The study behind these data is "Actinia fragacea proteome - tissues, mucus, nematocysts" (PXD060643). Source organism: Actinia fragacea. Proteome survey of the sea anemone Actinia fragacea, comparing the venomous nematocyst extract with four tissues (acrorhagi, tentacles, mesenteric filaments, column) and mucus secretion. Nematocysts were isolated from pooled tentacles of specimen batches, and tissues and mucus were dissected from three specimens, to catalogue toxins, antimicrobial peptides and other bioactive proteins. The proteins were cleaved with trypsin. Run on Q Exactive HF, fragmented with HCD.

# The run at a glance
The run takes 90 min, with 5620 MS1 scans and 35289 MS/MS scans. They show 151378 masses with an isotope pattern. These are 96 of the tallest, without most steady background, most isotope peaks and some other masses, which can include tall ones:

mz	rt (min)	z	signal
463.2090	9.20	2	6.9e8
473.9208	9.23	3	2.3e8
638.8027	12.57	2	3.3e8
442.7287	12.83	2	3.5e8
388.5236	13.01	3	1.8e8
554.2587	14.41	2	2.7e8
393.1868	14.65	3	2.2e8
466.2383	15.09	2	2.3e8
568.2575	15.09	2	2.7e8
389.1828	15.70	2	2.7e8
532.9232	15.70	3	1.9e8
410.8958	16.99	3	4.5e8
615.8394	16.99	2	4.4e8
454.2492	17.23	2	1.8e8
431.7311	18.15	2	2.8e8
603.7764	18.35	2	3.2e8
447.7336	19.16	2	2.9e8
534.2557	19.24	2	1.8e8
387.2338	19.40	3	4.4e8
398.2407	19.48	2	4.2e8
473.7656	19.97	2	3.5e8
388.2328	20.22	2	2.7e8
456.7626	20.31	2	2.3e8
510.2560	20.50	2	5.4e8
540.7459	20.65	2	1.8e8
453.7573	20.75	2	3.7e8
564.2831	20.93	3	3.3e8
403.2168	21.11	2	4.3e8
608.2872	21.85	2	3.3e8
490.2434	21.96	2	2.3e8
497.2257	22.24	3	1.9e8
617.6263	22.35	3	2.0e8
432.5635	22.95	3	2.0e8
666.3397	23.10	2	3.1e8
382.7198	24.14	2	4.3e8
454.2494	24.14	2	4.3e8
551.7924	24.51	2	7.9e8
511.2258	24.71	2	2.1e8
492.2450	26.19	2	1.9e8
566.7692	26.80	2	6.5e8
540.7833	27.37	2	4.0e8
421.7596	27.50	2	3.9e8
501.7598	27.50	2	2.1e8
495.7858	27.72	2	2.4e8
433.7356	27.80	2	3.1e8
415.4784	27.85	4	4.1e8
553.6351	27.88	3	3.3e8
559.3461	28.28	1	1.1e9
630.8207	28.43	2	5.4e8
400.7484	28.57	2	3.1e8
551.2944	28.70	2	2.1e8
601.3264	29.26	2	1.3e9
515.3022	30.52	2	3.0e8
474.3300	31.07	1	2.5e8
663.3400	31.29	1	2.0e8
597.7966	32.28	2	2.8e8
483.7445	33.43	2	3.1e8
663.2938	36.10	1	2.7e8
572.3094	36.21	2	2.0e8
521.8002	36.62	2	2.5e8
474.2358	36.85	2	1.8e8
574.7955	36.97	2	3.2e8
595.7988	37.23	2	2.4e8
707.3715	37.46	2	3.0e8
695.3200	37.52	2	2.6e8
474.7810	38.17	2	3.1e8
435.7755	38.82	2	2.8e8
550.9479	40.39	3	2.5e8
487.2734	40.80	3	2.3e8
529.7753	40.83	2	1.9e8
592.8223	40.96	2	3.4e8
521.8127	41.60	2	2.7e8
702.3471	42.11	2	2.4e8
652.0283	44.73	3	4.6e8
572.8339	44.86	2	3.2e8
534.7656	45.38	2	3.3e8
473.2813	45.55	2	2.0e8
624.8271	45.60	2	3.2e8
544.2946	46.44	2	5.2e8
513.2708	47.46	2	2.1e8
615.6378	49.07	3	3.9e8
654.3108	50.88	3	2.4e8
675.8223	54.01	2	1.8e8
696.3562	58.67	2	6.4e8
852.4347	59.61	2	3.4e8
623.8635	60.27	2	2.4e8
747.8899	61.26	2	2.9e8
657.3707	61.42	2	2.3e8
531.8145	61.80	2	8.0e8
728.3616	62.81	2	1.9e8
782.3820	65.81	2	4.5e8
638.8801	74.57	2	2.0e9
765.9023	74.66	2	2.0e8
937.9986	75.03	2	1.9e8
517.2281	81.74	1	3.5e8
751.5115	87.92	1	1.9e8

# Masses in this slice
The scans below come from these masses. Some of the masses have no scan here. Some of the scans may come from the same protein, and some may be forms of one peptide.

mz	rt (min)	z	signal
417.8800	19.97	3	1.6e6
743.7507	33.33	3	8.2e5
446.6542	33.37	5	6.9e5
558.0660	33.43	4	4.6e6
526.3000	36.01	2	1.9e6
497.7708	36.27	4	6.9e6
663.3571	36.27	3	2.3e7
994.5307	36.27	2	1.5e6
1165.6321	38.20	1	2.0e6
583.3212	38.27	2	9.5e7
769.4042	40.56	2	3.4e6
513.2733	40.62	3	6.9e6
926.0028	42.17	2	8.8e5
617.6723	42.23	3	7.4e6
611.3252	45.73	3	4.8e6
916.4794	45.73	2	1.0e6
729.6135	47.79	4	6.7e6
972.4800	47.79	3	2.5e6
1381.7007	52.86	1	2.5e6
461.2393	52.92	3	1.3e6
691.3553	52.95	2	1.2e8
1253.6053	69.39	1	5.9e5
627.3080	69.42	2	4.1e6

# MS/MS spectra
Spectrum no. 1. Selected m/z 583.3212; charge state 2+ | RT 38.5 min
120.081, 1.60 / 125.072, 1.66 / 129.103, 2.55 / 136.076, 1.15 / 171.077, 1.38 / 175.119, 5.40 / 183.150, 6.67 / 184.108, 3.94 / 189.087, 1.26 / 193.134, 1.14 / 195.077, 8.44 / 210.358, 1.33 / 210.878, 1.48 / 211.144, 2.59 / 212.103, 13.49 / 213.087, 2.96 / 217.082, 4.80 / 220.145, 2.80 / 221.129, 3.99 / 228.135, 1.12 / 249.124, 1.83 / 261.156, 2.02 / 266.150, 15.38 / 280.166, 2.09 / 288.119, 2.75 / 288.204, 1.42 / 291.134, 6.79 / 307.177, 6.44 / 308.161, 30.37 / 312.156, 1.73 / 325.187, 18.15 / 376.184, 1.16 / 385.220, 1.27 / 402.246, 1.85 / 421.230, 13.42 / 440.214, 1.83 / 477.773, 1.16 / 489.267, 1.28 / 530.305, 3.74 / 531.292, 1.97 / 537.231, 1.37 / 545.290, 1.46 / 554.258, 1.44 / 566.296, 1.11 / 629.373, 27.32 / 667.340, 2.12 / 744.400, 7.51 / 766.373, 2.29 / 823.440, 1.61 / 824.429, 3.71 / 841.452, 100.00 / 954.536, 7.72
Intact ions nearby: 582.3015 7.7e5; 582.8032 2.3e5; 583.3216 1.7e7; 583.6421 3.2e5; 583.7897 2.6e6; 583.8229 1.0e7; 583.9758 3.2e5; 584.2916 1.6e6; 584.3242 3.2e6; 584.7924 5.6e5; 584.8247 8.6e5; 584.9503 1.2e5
Ions assigned: 175.12: y(1) +R | 288.20: y(2) +I | 402.25: y(3) +N | 530.31: y(4) +Q | 629.37: y(5) +V | 744.40: y(6) +D | 841.45: y(7) +P | 421.23: y(7)²⁺ | 954.54: y(8) +L | 477.77: y(8)²⁺ | 212.10: b(2) +NP | 325.19: b(3) +L | 385.22: y(3)-NH3 | 823.44: y(7)-H2O | 824.43: y(7)-NH3 | 195.08: b(2)-NH3 | 307.18: b(3)-H2O | 308.16: b(3)-NH3 | 184.11: a(2) | 183.15: PL-CO internal | 211.14: PL internal | 213.09: PD internal | 228.14: VQ internal | 312.16: PDV internal | 440.21: PDVQ internal | 554.26: PDVQN internal | 667.34: PDVQNI internal
Candidate peptides:
  NPLPDVQNIR | very high, 99%
Source protein: Microtubule-associated protein futsch-like (LOC116298974, A0A6P8ICI1, Actinia tenebrosa)

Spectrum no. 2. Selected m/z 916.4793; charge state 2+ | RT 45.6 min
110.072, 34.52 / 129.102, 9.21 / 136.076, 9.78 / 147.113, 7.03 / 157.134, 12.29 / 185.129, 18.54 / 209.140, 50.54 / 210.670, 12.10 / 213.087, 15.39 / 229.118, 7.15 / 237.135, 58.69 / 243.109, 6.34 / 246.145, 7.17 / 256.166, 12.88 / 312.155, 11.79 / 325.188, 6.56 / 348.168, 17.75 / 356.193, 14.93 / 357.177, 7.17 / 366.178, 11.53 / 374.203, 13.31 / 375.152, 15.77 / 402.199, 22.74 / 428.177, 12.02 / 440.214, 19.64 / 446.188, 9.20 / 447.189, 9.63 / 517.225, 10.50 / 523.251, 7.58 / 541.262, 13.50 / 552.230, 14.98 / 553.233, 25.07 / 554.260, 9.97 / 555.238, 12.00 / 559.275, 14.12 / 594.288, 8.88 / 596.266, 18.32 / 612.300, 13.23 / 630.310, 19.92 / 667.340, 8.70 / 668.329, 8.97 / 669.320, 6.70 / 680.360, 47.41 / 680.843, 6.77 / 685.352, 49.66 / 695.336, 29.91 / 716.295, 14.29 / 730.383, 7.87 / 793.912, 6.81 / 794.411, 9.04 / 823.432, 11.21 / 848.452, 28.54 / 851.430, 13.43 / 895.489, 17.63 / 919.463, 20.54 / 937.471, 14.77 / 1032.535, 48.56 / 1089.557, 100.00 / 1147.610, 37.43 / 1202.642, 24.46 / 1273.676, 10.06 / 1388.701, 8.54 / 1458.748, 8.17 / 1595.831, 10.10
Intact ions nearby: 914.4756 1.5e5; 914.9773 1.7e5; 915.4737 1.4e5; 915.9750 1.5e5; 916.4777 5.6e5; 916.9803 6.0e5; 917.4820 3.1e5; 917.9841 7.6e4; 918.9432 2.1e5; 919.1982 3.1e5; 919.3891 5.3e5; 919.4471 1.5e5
Ions assigned: 246.15: y(2) +NI | 374.20: y(3) +Q | 685.35: y(6) +PDV | 895.49: y(8) +PL | 1595.83: y(14) | 237.14: b(2) +HV | 366.18: b(3) +E | 596.27: b(5) +TE | 695.34: b(6) +V | 823.43: b(7) +K | 937.47: b(8) +N | 1147.61: b(10) +PL | 1458.75: b(13) +PDV | 793.91: b(14)²⁺ +Q | 229.12: y(2)-NH3 | 356.19: y(3)-H2O | 357.18: y(3)-NH3 | 667.34: y(6)-H2O | 668.33: y(6)-NH3 | 348.17: b(3)-H2O | 919.46: b(8)-H2O | 209.14: a(2) | 213.09: PD internal | 243.11: QN internal | 312.16: PDV internal | 325.19: NPL internal | 440.21: PDVQ internal | 554.26: PDVQN internal | 110.07: imm(H) | 794.41: b(14)²⁺ isotope
Candidate peptides:
  HVETEVKNPLPDVQNI | very high, 99%
Source protein: Microtubule-associated protein futsch-like (LOC116298974, A0A6P8ICI1, Actinia tenebrosa)

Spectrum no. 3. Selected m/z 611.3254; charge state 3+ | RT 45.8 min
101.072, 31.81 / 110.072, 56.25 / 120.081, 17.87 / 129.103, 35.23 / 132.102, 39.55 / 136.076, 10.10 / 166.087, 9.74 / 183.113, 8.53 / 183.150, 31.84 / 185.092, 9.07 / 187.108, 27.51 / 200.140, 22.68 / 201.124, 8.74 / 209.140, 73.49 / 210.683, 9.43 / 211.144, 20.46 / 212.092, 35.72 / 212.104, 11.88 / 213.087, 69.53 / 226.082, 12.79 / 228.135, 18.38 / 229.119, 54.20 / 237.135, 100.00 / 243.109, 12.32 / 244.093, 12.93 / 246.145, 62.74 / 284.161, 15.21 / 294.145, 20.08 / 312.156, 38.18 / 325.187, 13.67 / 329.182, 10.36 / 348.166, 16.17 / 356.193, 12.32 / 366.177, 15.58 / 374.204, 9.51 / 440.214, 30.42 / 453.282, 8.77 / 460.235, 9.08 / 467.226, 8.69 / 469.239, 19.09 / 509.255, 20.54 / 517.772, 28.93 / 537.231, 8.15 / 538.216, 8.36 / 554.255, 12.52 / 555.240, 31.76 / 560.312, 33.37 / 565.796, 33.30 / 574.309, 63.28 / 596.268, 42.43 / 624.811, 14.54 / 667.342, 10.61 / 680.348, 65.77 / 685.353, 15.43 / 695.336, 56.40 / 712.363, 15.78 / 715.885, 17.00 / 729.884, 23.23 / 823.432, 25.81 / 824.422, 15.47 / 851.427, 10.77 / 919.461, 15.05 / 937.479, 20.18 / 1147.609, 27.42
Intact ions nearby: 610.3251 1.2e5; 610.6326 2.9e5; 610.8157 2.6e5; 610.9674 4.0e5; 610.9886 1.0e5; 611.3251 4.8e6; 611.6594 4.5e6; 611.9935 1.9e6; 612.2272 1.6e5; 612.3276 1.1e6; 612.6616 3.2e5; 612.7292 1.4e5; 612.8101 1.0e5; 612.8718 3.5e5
The same neutral mass as scan 2, at another charge and at about the same time. Recurring here: scan 2's b(5), b(6), b(7), b(8), b(10), y(2), y(3) and y(6).
Ions assigned: 132.10: y(1) +I | 246.15: y(2) +N | 374.20: y(3) +Q | 685.35: y(6) +PDV | 237.14: b(2) +HV | 366.18: b(3) +E | 467.23: b(4) +T | 596.27: b(5) +E | 695.34: b(6) +V | 823.43: b(7) +K | 937.48: b(8) +N | 469.24: b(8)²⁺ | 517.77: b(9)²⁺ +P | 1147.61: b(10) +L | 574.31: b(10)²⁺ | 680.35: b(12)²⁺ +PD | 729.88: b(13)²⁺ +V | 228.14: y(2)-H2O | 229.12: y(2)-NH3 | 356.19: y(3)-H2O | 667.34: y(6)-H2O | 560.31: y(10)-H2O²⁺ | 919.46: b(8)-H2O | 460.24: b(8)-H2O²⁺ | 509.26: b(9)-NH3²⁺ | 565.80: b(10)-NH3²⁺ | 209.14: a(2) | 183.15: PL-CO internal | 185.09: PD-CO internal | 211.14: PL internal | 212.10: NP internal | 213.09: PD internal | 243.11: QN internal | 312.16: PDV internal | 325.19: NPL internal | 440.21: PDVQ internal | 453.28: KNPL internal | 554.26: PDVQN internal | 101.07: imm(Q) | 110.07: imm(H)
Candidate peptides:
  HVETEVKNPLPDVQNI | very high, 99%
Source protein: Microtubule-associated protein futsch-like (LOC116298974, A0A6P8ICI1, Actinia tenebrosa)

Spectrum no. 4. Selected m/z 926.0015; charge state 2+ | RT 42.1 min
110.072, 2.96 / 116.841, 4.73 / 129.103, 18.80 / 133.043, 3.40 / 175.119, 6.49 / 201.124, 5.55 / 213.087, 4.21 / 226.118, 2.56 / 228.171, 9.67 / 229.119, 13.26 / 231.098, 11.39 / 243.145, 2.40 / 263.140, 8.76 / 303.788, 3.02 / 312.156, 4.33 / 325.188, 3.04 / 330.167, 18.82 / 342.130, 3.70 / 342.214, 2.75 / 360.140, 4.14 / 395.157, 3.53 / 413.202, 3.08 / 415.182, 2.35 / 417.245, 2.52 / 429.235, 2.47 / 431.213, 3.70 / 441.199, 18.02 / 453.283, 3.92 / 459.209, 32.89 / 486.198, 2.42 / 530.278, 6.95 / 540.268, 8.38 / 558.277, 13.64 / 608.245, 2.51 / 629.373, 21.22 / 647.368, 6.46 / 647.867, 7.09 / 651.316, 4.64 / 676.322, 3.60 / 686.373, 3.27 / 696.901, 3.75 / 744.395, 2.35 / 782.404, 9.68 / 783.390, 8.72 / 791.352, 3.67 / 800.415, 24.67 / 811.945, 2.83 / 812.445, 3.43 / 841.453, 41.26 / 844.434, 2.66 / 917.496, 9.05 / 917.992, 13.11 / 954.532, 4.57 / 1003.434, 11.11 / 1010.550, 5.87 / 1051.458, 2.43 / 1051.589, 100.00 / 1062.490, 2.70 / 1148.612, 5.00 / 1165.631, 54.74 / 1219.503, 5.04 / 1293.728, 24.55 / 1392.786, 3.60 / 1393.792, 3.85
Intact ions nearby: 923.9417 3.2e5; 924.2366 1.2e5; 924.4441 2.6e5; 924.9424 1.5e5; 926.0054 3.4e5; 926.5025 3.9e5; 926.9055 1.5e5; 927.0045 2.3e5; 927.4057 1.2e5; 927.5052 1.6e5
Relative to scan 1, this peptide measures about 685.36 Da heavier. Recurring here: that scan's y(1), y(5), y(6), y(7) and y(8). Shifted by that mass: that scan's b(3) to 1010.55 (b(9) here).
Ions assigned: 175.12: y(1) +R | 629.37: y(5) | 744.40: y(6) +D | 841.45: y(7) +P | 954.53: y(8) +L | 1051.59: y(9) +P | 1165.63: y(10) +N | 1293.73: y(11) +K | 647.37: y(11)²⁺ | 1392.79: y(12) +V | 696.90: y(12)²⁺ | 811.95: y(14)²⁺ +TE | 229.12: b(2) +VE | 330.17: b(3) +T | 459.21: b(4) +E | 558.28: b(5) +V | 686.37: b(6) +K | 800.42: b(7) +N | 1010.55: b(9) +PL | 782.40: b(14)²⁺ | 1148.61: y(10)-NH3 | 312.16: b(3)-H2O | 441.20: b(4)-H2O | 540.27: b(5)-H2O | 783.39: b(7)-NH3 | 201.12: a(2) | 431.21: a(4) | 917.50: p-NH3²⁺ | 213.09: PD internal | 228.17: VK internal | 231.10: ET internal | 243.15: KN internal | 325.19: NPL internal | 342.13: ETE-H2O internal | 342.21: VKN internal | 360.14: ETE internal | 453.28: KNPL internal | 647.87: y(11)²⁺ isotope | 812.45: y(14)²⁺ isotope | 917.99: p-NH3²⁺ isotope | 1393.79: y(12) isotope
Candidate peptides:
  VETEVKNPLPDVQNIR | very high, 99%
Source protein: Microtubule-associated protein futsch-like (LOC116298974, A0A6P8ICI1, Actinia tenebrosa)

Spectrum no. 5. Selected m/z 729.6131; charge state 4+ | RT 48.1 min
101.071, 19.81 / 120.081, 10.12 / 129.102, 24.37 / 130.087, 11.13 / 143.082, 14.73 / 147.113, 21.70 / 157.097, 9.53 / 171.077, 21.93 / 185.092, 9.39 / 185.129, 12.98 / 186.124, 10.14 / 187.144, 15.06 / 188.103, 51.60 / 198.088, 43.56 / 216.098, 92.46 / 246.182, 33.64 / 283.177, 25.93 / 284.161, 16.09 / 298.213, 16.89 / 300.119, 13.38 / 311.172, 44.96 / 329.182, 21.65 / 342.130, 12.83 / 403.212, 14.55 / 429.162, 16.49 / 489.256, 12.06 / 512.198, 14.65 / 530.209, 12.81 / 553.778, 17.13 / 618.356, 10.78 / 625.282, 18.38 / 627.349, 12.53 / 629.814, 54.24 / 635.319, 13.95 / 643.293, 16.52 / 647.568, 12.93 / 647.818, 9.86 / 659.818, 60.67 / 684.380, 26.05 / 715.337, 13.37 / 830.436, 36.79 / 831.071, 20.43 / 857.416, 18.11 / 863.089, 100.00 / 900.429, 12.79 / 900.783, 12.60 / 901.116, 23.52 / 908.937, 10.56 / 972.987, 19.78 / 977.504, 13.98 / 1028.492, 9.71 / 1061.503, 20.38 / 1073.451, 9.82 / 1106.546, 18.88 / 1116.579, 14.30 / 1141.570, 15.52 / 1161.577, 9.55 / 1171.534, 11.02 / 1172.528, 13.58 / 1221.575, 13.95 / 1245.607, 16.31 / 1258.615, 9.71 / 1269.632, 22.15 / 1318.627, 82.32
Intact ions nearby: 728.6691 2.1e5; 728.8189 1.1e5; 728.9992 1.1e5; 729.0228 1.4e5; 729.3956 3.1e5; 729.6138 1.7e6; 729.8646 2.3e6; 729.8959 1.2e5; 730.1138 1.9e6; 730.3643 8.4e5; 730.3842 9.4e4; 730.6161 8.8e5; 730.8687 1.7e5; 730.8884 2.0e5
Ions assigned: 147.11: y(1) +K | 246.18: y(2) +V | 618.36: y(5) +RSE | 830.44: y(7) +PD | 977.50: y(8) +F | 489.26: y(8)²⁺ | 1106.55: y(9) +E | 553.78: y(9)²⁺ | 1221.58: y(10) +D | 1318.63: y(11) +P | 659.82: y(11)²⁺ | 908.94: y(15)²⁺ | 972.99: y(16)²⁺ +K | 1245.61: y(21)²⁺ | 863.09: y(22)³⁺ +P | 647.57: y(22)⁴⁺ | 900.78: y(23)³⁺ +L | 216.10: b(2) +NT | 329.18: b(3) +L | 129.10: y(1)-H2O | 130.09: y(1)-NH3 | 715.34: y(12)-NH3²⁺ | 900.43: y(15)-NH3²⁺ | 198.09: b(2)-H2O | 311.17: b(3)-H2O | 188.10: a(2) | 157.10: PS-CO internal | 185.09: PS internal | 300.12: PSD internal | 342.13: PDE internal | 429.16: PSDE internal | 530.21: PSDET internal | 643.29: PSDETI internal | 101.07: imm(Q) | 120.08: imm(F) | 647.82: y(22)⁴⁺ isotope | 901.12: y(23)³⁺ isotope
Candidate peptides:
  NTLPSDETIKQELQPDEFPDRSEVK | very high, 99%
Source protein: Microtubule-associated protein futsch-like (LOC116298974, A0A6P8ICI1, Actinia tenebrosa)

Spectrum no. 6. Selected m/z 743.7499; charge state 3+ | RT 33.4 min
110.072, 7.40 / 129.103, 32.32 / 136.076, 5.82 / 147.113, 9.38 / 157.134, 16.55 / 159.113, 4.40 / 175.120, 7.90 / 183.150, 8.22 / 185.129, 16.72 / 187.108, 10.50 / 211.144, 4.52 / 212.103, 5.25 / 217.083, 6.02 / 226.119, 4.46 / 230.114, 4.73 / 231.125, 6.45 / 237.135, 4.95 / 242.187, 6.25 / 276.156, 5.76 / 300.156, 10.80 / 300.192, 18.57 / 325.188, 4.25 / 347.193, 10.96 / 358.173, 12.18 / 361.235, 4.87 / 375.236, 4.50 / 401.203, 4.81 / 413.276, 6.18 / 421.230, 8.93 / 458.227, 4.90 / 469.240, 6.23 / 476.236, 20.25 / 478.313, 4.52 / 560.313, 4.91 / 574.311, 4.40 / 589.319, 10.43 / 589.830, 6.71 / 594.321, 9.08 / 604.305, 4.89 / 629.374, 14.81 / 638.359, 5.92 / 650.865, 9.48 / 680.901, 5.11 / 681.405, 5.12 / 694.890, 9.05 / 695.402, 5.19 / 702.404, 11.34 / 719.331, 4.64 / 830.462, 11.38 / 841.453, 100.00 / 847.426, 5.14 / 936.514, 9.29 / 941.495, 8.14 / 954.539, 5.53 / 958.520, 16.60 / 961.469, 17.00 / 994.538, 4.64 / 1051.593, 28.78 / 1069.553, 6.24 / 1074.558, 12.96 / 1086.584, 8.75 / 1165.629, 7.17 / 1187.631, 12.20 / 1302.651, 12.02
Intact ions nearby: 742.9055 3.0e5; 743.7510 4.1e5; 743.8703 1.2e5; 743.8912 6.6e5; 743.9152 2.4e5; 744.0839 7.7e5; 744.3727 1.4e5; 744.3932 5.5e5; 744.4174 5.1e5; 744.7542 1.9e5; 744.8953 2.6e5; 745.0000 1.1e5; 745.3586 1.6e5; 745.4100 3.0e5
Against scan 4, this peptide measures about 378.24 Da heavier. Recurring here: that scan's y(1), y(5), y(7), y(8), y(9) and y(10). Shifted by that mass: that scan's b(5) to 936.51 (b(8) here).
Ions assigned: 175.12: y(1) +R | 629.37: y(5) | 841.45: y(7) +PD | 421.23: y(7)²⁺ | 954.54: y(8) +L | 1051.59: y(9) +P | 1165.63: y(10) +N | 994.54: y(17)²⁺ | 242.19: b(2) +LK | 478.31: b(4) +HV | 936.51: b(8) | 589.83: b(10)²⁺ +KN | 638.36: b(11)²⁺ +P | 694.89: b(12)²⁺ +L | 574.31: y(10)-H2O²⁺ | 361.24: b(3)-H2O | 325.19: NPL internal | 110.07: imm(H)
Candidate peptides:
  LKHVETEVKNPLPDVQNIR | very high, 99%
Source protein: Microtubule-associated protein futsch-like (LOC116298974, A0A6P8ICI1, Actinia tenebrosa)
Likely interfering peptide: LADTQQQLIEAEK (2+), giving 147.11: y(1) | 185.13: b(2) | 276.16: y(2) | 300.16: b(3) | 347.19: y(3) | 401.20: b(4) | 476.24: y(4) | 589.32: y(5) | 702.40: y(6) | 830.46: y(7) | 958.52: y(8) | 1086.58: y(9) | 1187.63: y(10) | 1302.65: y(11)

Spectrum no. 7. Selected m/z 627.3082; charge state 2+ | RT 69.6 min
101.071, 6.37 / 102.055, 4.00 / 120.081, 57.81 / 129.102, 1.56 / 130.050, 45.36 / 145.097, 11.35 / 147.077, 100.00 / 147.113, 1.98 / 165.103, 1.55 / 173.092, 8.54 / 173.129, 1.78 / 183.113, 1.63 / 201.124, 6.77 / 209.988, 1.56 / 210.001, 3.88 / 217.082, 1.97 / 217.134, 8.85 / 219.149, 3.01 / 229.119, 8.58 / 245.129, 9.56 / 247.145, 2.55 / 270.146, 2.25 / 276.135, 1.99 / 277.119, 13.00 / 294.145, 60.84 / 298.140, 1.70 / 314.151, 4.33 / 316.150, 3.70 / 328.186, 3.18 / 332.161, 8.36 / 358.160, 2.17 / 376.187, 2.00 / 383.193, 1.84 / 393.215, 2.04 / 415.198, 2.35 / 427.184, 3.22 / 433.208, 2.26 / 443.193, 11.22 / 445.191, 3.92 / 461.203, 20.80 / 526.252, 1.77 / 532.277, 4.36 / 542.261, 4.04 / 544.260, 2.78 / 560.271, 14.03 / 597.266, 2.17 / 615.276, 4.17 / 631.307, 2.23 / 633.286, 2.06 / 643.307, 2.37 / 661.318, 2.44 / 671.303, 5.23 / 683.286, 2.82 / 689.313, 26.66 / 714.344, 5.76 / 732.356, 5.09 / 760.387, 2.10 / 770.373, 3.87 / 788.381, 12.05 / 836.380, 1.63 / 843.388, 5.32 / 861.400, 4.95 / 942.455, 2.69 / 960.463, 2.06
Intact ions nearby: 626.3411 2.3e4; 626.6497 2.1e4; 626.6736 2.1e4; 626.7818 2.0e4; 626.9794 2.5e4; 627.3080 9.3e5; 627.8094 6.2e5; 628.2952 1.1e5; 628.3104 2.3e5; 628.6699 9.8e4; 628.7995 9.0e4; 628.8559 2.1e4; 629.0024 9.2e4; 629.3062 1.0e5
Ions assigned: 147.08: y(1) +Q | 294.15: y(2) +F | 393.22: y(3) +V | 173.09: b(2) +TA | 270.15: b(3) +P | 633.29: b(6) +FSE | 732.36: b(7) +V | 861.40: b(8) +E | 960.46: b(9) +V | 130.05: y(1)-NH3 | 276.14: y(2)-H2O | 277.12: y(2)-NH3 | 376.19: y(3)-NH3 | 615.28: b(6)-H2O | 714.34: b(7)-H2O | 843.39: b(8)-H2O | 942.46: b(9)-H2O | 145.10: a(2) | 201.12: EV-CO internal | 217.08: SE internal | 217.13: PF-CO internal | 219.15: VF-CO internal | 229.12: EV internal | 245.13: PF internal | 247.15: VF internal | 298.14: SEV-H2O internal | 314.15: PFS-H2O internal | 316.15: SEV internal | 328.19: VEV internal | 332.16: PFS internal | 358.16: EVE internal | 445.19: SEVE internal | 461.20: PFSE internal | 560.27: PFSEV internal | 689.31: PFSEVE internal | 101.07: imm(Q) | 102.06: imm(E) | 120.08: imm(F)
Candidate peptides:
  TAPFSEVEVFQ | very high, 99%
Source protein: Microtubule-associated protein futsch-like (LOC116298974, A0A6P8ICI1, Actinia tenebrosa)

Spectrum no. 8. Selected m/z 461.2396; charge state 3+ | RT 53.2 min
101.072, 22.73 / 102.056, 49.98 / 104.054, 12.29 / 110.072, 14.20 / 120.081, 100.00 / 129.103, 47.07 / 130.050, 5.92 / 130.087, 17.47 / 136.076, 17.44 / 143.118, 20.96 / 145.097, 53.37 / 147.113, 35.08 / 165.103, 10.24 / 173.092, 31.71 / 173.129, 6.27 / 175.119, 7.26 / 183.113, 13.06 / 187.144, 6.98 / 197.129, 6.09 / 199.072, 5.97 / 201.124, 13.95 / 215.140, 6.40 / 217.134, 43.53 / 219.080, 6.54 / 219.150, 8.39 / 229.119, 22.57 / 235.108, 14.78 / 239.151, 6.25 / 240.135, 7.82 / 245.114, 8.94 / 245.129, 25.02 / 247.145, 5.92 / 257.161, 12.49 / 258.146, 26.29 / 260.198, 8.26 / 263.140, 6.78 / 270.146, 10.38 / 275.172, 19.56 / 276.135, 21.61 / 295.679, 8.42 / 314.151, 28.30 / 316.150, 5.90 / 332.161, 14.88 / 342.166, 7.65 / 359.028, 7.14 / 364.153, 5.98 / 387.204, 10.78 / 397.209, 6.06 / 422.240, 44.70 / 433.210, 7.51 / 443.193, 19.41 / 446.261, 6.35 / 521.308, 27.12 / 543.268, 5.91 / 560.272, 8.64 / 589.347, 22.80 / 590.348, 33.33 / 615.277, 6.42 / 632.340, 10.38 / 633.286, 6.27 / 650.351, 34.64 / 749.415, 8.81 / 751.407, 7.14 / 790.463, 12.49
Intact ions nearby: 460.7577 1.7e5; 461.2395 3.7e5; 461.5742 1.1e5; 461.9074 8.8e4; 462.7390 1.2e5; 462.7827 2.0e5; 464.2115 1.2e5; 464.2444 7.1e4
Relative to scan 7, this peptide measures about 128.10 Da heavier. The peaks in common include that scan's b(2), b(3) and b(6). Moved by the same mass: scan 7's y(1) to 275.17 (y(2) here), y(2) to 422.24 (y(3) here), y(3) to 521.31 (y(4) here).
Ions assigned: 147.11: y(1) +K | 275.17: y(2) +Q | 422.24: y(3) +F | 521.31: y(4) +V | 650.35: y(5) +E | 749.42: y(6) +V | 173.09: b(2) +TA | 270.15: b(3) +P | 633.29: b(6) +FSE | 129.10: y(1)-H2O | 130.09: y(1)-NH3 | 257.16: y(2)-H2O | 258.15: y(2)-NH3 | 632.34: y(5)-H2O | 615.28: b(6)-H2O | 145.10: a(2) | 314.15: PFS-H2O internal | 316.15: SEV internal | 332.16: PFS internal | 364.15: FSE internal | 560.27: PFSEV internal | 101.07: imm(Q) | 102.06: imm(E) | 120.08: imm(F)
Candidate peptides:
  TAPFSEVEVFQK | very high, 99%
Source protein: Microtubule-associated protein futsch-like (LOC116298974, A0A6P8ICI1, Actinia tenebrosa)

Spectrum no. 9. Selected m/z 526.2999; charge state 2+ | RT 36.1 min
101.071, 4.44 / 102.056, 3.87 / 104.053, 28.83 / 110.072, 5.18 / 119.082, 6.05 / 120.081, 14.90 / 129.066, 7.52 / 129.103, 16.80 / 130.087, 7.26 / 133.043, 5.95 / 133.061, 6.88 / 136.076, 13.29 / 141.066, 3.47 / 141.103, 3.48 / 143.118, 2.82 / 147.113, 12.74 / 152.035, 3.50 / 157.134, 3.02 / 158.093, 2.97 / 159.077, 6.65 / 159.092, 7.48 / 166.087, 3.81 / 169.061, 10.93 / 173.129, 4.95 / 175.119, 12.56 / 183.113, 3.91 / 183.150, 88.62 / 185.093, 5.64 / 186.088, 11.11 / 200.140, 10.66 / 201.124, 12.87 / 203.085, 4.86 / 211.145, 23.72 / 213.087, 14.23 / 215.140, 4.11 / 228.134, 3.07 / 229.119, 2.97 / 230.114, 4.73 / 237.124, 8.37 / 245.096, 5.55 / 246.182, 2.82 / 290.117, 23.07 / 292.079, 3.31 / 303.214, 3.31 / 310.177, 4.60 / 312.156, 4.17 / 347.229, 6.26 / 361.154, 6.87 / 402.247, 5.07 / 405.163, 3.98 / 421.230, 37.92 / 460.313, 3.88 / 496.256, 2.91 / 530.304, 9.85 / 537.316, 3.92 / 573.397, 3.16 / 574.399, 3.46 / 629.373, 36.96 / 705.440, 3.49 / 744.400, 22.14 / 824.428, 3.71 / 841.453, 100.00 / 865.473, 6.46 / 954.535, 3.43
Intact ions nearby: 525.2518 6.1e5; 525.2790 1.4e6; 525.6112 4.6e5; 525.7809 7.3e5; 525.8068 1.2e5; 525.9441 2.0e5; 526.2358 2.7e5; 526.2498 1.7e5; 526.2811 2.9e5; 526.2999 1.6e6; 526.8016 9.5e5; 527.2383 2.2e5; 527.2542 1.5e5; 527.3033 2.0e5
Compared with scan 1, the neutral mass is about 114.04 Da lighter. Recurring here: scan 1's y(1), y(3), y(4), y(5), y(6), y(7), y(7)²⁺ and y(8). Moved by the same mass: scan 1's b(3) to 211.15 (b(2) here).
Ions assigned: 175.12: y(1) +R | 402.25: y(3) +NI | 530.30: y(4) +Q | 629.37: y(5) +V | 744.40: y(6) +D | 841.45: y(7) +P | 421.23: y(7)²⁺ | 954.54: y(8) +L | 211.15: b(2) +PL | 158.09: y(1)-NH3 | 824.43: y(7)-NH3 | 183.15: a(2) | 185.09: PD-CO internal | 200.14: VQ-CO internal | 213.09: PD internal | 228.13: VQ internal | 312.16: PDV internal | 101.07: imm(Q)
Candidate peptides:
  PLPDVQNIR | very high, 99%
Source protein: Microtubule-associated protein futsch-like (LOC116298974, A0A6P8ICI1, Actinia tenebrosa)

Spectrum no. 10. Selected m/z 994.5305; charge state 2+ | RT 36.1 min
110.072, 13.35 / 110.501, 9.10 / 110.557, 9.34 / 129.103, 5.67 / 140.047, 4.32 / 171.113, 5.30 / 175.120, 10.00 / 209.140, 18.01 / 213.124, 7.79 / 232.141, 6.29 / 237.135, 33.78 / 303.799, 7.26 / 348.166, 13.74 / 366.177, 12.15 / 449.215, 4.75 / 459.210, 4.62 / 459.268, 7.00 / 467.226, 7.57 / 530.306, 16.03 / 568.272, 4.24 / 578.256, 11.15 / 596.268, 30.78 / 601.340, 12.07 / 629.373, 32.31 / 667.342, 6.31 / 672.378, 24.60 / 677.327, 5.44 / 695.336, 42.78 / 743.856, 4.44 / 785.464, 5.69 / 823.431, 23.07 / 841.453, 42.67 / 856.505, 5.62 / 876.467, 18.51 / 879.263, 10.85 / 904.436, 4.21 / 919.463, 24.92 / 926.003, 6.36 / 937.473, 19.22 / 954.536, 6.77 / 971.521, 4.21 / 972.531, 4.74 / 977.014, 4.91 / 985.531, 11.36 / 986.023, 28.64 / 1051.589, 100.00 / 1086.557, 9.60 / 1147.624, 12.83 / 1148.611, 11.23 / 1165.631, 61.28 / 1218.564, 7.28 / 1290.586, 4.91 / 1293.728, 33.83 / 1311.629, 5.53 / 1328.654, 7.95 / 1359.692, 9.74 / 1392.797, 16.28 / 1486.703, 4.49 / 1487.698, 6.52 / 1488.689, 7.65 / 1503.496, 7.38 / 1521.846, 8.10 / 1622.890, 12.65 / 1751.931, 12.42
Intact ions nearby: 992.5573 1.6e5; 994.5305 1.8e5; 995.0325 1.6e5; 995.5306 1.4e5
Relative to scan 4, the neutral mass is about 137.06 Da heavier. The peaks in common include scan 4's y(1), y(5), y(7), y(8), y(9), y(10), y(11) and y(12). Moved by the same mass: that scan's b(2) to 366.18 (b(3) here), b(3) to 467.23 (b(4) here), b(4) to 596.27 (b(5) here), b(5) to 695.34 (b(6) here), b(6) to 823.43 (b(7) here).
Ions assigned: 175.12: y(1) +R | 530.31: y(4) +QNI | 629.37: y(5) +V | 841.45: y(7) +PD | 954.54: y(8) +L | 1051.59: y(9) +P | 1165.63: y(10) +N | 1293.73: y(11) +K | 1392.80: y(12) +V | 1521.85: y(13) +E | 1622.89: y(14) +T | 1751.93: y(15) +E | 876.47: y(15)²⁺ | 926.00: y(16)²⁺ +V | 237.14: b(2) +HV | 366.18: b(3) +E | 467.23: b(4) +T | 596.27: b(5) +E | 695.34: b(6) +V | 823.43: b(7) +K | 937.47: b(8) +N | 1359.69: b(12) | 1148.61: y(10)-NH3 | 348.17: b(3)-H2O | 449.22: b(4)-H2O | 578.26: b(5)-H2O | 677.33: b(6)-H2O | 919.46: b(8)-H2O | 209.14: a(2) | 568.27: a(5) | 667.34: a(6) | 985.53: p-H2O²⁺ | 986.02: p-NH3²⁺ | 459.21: VETE internal | 110.07: imm(H)
Candidate peptides:
  HVETEVKNPLPDVQNIR | very high, 99%
Source protein: Microtubule-associated protein futsch-like (LOC116298974, A0A6P8ICI1, Actinia tenebrosa)

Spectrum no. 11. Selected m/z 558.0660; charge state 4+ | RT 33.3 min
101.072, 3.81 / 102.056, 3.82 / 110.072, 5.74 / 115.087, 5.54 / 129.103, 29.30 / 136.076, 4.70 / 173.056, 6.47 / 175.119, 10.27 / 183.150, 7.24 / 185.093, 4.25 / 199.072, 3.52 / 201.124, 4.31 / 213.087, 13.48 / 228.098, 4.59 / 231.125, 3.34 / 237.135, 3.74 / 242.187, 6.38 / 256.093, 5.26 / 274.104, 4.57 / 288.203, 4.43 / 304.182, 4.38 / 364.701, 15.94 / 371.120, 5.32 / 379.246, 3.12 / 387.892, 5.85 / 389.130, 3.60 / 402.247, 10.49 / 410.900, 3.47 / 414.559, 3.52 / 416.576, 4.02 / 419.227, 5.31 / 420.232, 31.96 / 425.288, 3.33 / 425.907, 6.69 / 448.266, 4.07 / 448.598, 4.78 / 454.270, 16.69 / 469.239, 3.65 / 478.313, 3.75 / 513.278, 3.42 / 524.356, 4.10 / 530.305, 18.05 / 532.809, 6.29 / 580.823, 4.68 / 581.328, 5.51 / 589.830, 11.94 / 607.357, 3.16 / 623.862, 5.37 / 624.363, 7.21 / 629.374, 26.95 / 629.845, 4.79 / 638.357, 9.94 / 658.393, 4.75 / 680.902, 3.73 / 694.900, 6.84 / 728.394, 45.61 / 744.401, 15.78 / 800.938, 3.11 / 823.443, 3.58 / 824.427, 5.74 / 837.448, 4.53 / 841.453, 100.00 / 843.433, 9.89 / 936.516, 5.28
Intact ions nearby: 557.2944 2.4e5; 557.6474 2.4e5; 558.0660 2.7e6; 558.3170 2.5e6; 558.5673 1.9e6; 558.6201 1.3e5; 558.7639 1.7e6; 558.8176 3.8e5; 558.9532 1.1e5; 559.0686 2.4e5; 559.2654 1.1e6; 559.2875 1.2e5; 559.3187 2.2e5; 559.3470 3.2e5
The same neutral mass as scan 6, in a different charge state and at about the same time. Shared peaks include scan 6's b(4), b(8), b(10)²⁺, b(11)²⁺, b(12)²⁺, y(1), y(5) and y(7).
Ions assigned: 175.12: y(1) +R | 288.20: y(2) +I | 402.25: y(3) +N | 530.31: y(4) +Q | 629.37: y(5) +V | 744.40: y(6) +D | 841.45: y(7) +P | 242.19: b(2) +LK | 379.25: b(3) +H | 478.31: b(4) +V | 607.36: b(5) +E | 304.18: b(5)²⁺ | 837.45: b(7) +TE | 419.23: b(7)²⁺ | 936.52: b(8) +V | 532.81: b(9)²⁺ +K | 589.83: b(10)²⁺ +N | 638.36: b(11)²⁺ +P | 425.91: b(11)³⁺ | 694.90: b(12)²⁺ +L | 800.94: b(14)²⁺ +PD | 513.28: y(4)-NH3 | 823.44: y(7)-H2O | 824.43: y(7)-NH3 | 580.82: b(10)-H2O²⁺ | 629.85: b(11)-NH3²⁺ | 185.09: PD-CO internal | 213.09: PD internal | 237.14: HV internal | 101.07: imm(Q) | 102.06: imm(E) | 110.07: imm(H) | 581.33: b(10)-H2O²⁺ isotope
Candidate peptides:
  LKHVETEVKNPLPDVQNIR | very high, 99%
Source protein: Microtubule-associated protein futsch-like (LOC116298974, A0A6P8ICI1, Actinia tenebrosa)

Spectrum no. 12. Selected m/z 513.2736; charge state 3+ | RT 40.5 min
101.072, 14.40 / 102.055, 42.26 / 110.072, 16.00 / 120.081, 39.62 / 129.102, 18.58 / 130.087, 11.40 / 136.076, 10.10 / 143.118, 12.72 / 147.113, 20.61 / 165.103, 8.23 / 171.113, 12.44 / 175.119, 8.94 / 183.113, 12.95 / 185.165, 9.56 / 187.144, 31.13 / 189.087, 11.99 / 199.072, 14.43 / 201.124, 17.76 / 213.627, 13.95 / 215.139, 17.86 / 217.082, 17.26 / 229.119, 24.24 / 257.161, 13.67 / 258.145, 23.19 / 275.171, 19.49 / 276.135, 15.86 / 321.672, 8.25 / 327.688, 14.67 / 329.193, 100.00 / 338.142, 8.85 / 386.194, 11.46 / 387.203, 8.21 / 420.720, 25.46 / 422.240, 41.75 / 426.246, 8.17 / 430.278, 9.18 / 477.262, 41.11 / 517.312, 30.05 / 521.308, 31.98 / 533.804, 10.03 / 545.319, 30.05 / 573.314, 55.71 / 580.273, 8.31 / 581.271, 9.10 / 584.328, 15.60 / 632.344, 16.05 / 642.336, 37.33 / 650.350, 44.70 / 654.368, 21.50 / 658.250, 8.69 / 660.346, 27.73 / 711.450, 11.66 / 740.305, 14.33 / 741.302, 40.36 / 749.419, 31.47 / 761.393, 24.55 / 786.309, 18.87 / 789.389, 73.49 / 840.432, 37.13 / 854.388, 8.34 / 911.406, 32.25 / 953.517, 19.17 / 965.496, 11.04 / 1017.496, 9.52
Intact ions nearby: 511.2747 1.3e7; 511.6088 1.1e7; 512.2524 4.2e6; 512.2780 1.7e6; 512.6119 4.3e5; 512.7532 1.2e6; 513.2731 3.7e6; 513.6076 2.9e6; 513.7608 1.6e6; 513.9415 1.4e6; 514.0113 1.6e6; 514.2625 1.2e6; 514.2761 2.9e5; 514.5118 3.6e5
Against scan 8, this peptide measures about 156.10 Da heavier. The peaks in common include that scan's y(1), y(2), y(3), y(4), y(5) and y(6). Moved by the same mass: that scan's b(2) to 329.19 (b(3) here), b(3) to 426.25 (b(4) here), b(6) to 789.39 (b(7) here).
Ions assigned: 147.11: y(1) +K | 275.17: y(2) +Q | 422.24: y(3) +F | 521.31: y(4) +V | 650.35: y(5) +E | 749.42: y(6) +V | 965.50: y(8) +SE | 329.19: b(3) +RTA | 165.10: b(3)²⁺ | 426.25: b(4) +P | 213.63: b(4)²⁺ | 573.31: b(5) +F | 660.35: b(6) +S | 789.39: b(7) +E | 1017.50: b(9) +VE | 129.10: y(1)-H2O | 130.09: y(1)-NH3 | 257.16: y(2)-H2O | 258.15: y(2)-NH3 | 632.34: y(5)-H2O | 642.34: b(6)-H2O | 321.67: b(6)-H2O²⁺ | 386.19: b(7)-H2O²⁺ | 545.32: a(5) | 761.39: a(7) | 189.09: SE-CO internal | 199.07: SE-H2O internal | 201.12: EV-CO internal | 217.08: SE internal | 229.12: EV internal | 276.14: FQ internal | 101.07: imm(Q) | 102.06: imm(E) | 120.08: imm(F)
Candidate peptides:
  RTAPFSEVEVFQK | very high, 99%
Source protein: Microtubule-associated protein futsch-like (LOC116298974, A0A6P8ICI1, Actinia tenebrosa)

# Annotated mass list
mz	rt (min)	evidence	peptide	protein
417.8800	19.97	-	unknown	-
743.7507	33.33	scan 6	LKHVETEVKNPLPDVQNIR	Microtubule-associated protein futsch-like (A0A6P8ICI1)
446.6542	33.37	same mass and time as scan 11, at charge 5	LKHVETEVKNPLPDVQNIR	Microtubule-associated protein futsch-like (A0A6P8ICI1)
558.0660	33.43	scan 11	LKHVETEVKNPLPDVQNIR	Microtubule-associated protein futsch-like (A0A6P8ICI1)
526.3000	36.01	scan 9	PLPDVQNIR	Microtubule-associated protein futsch-like (A0A6P8ICI1)
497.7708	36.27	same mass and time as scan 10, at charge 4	HVETEVKNPLPDVQNIR	Microtubule-associated protein futsch-like (A0A6P8ICI1)
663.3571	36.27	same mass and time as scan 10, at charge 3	HVETEVKNPLPDVQNIR	Microtubule-associated protein futsch-like (A0A6P8ICI1)
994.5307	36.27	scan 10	HVETEVKNPLPDVQNIR	Microtubule-associated protein futsch-like (A0A6P8ICI1)
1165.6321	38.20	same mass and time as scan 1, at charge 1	NPLPDVQNIR	Microtubule-associated protein futsch-like (A0A6P8ICI1)
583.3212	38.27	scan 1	NPLPDVQNIR	Microtubule-associated protein futsch-like (A0A6P8ICI1)
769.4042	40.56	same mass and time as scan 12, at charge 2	RTAPFSEVEVFQK	Microtubule-associated protein futsch-like (A0A6P8ICI1)
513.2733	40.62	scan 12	RTAPFSEVEVFQK	Microtubule-associated protein futsch-like (A0A6P8ICI1)
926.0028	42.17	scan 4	VETEVKNPLPDVQNIR	Microtubule-associated protein futsch-like (A0A6P8ICI1)
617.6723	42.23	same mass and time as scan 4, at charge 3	VETEVKNPLPDVQNIR	Microtubule-associated protein futsch-like (A0A6P8ICI1)
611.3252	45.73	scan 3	HVETEVKNPLPDVQNI	Microtubule-associated protein futsch-like (A0A6P8ICI1)
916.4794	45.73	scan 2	HVETEVKNPLPDVQNI	Microtubule-associated protein futsch-like (A0A6P8ICI1)
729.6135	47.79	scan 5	NTLPSDETIKQELQPDEFPDRSEVK	Microtubule-associated protein futsch-like (A0A6P8ICI1)
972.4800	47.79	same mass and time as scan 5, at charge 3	NTLPSDETIKQELQPDEFPDRSEVK	Microtubule-associated protein futsch-like (A0A6P8ICI1)
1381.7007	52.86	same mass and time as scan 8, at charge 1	TAPFSEVEVFQK	Microtubule-associated protein futsch-like (A0A6P8ICI1)
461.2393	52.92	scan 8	TAPFSEVEVFQK	Microtubule-associated protein futsch-like (A0A6P8ICI1)
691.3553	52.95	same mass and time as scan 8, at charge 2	TAPFSEVEVFQK	Microtubule-associated protein futsch-like (A0A6P8ICI1)
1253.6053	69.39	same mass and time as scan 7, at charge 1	TAPFSEVEVFQ	Microtubule-associated protein futsch-like (A0A6P8ICI1)
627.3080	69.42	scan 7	TAPFSEVEVFQ	Microtubule-associated protein futsch-like (A0A6P8ICI1)

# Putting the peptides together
- Scans 1, 2, 3, 4, 5, 6, 7, 8, 9, 10, 11 and 12: 10 peptides of Microtubule-associated protein futsch-like (LOC116298974, A0A6P8ICI1, Actinia tenebrosa). These scans cover residues 28-52, 81-93 and 96-114 of its 348 residues.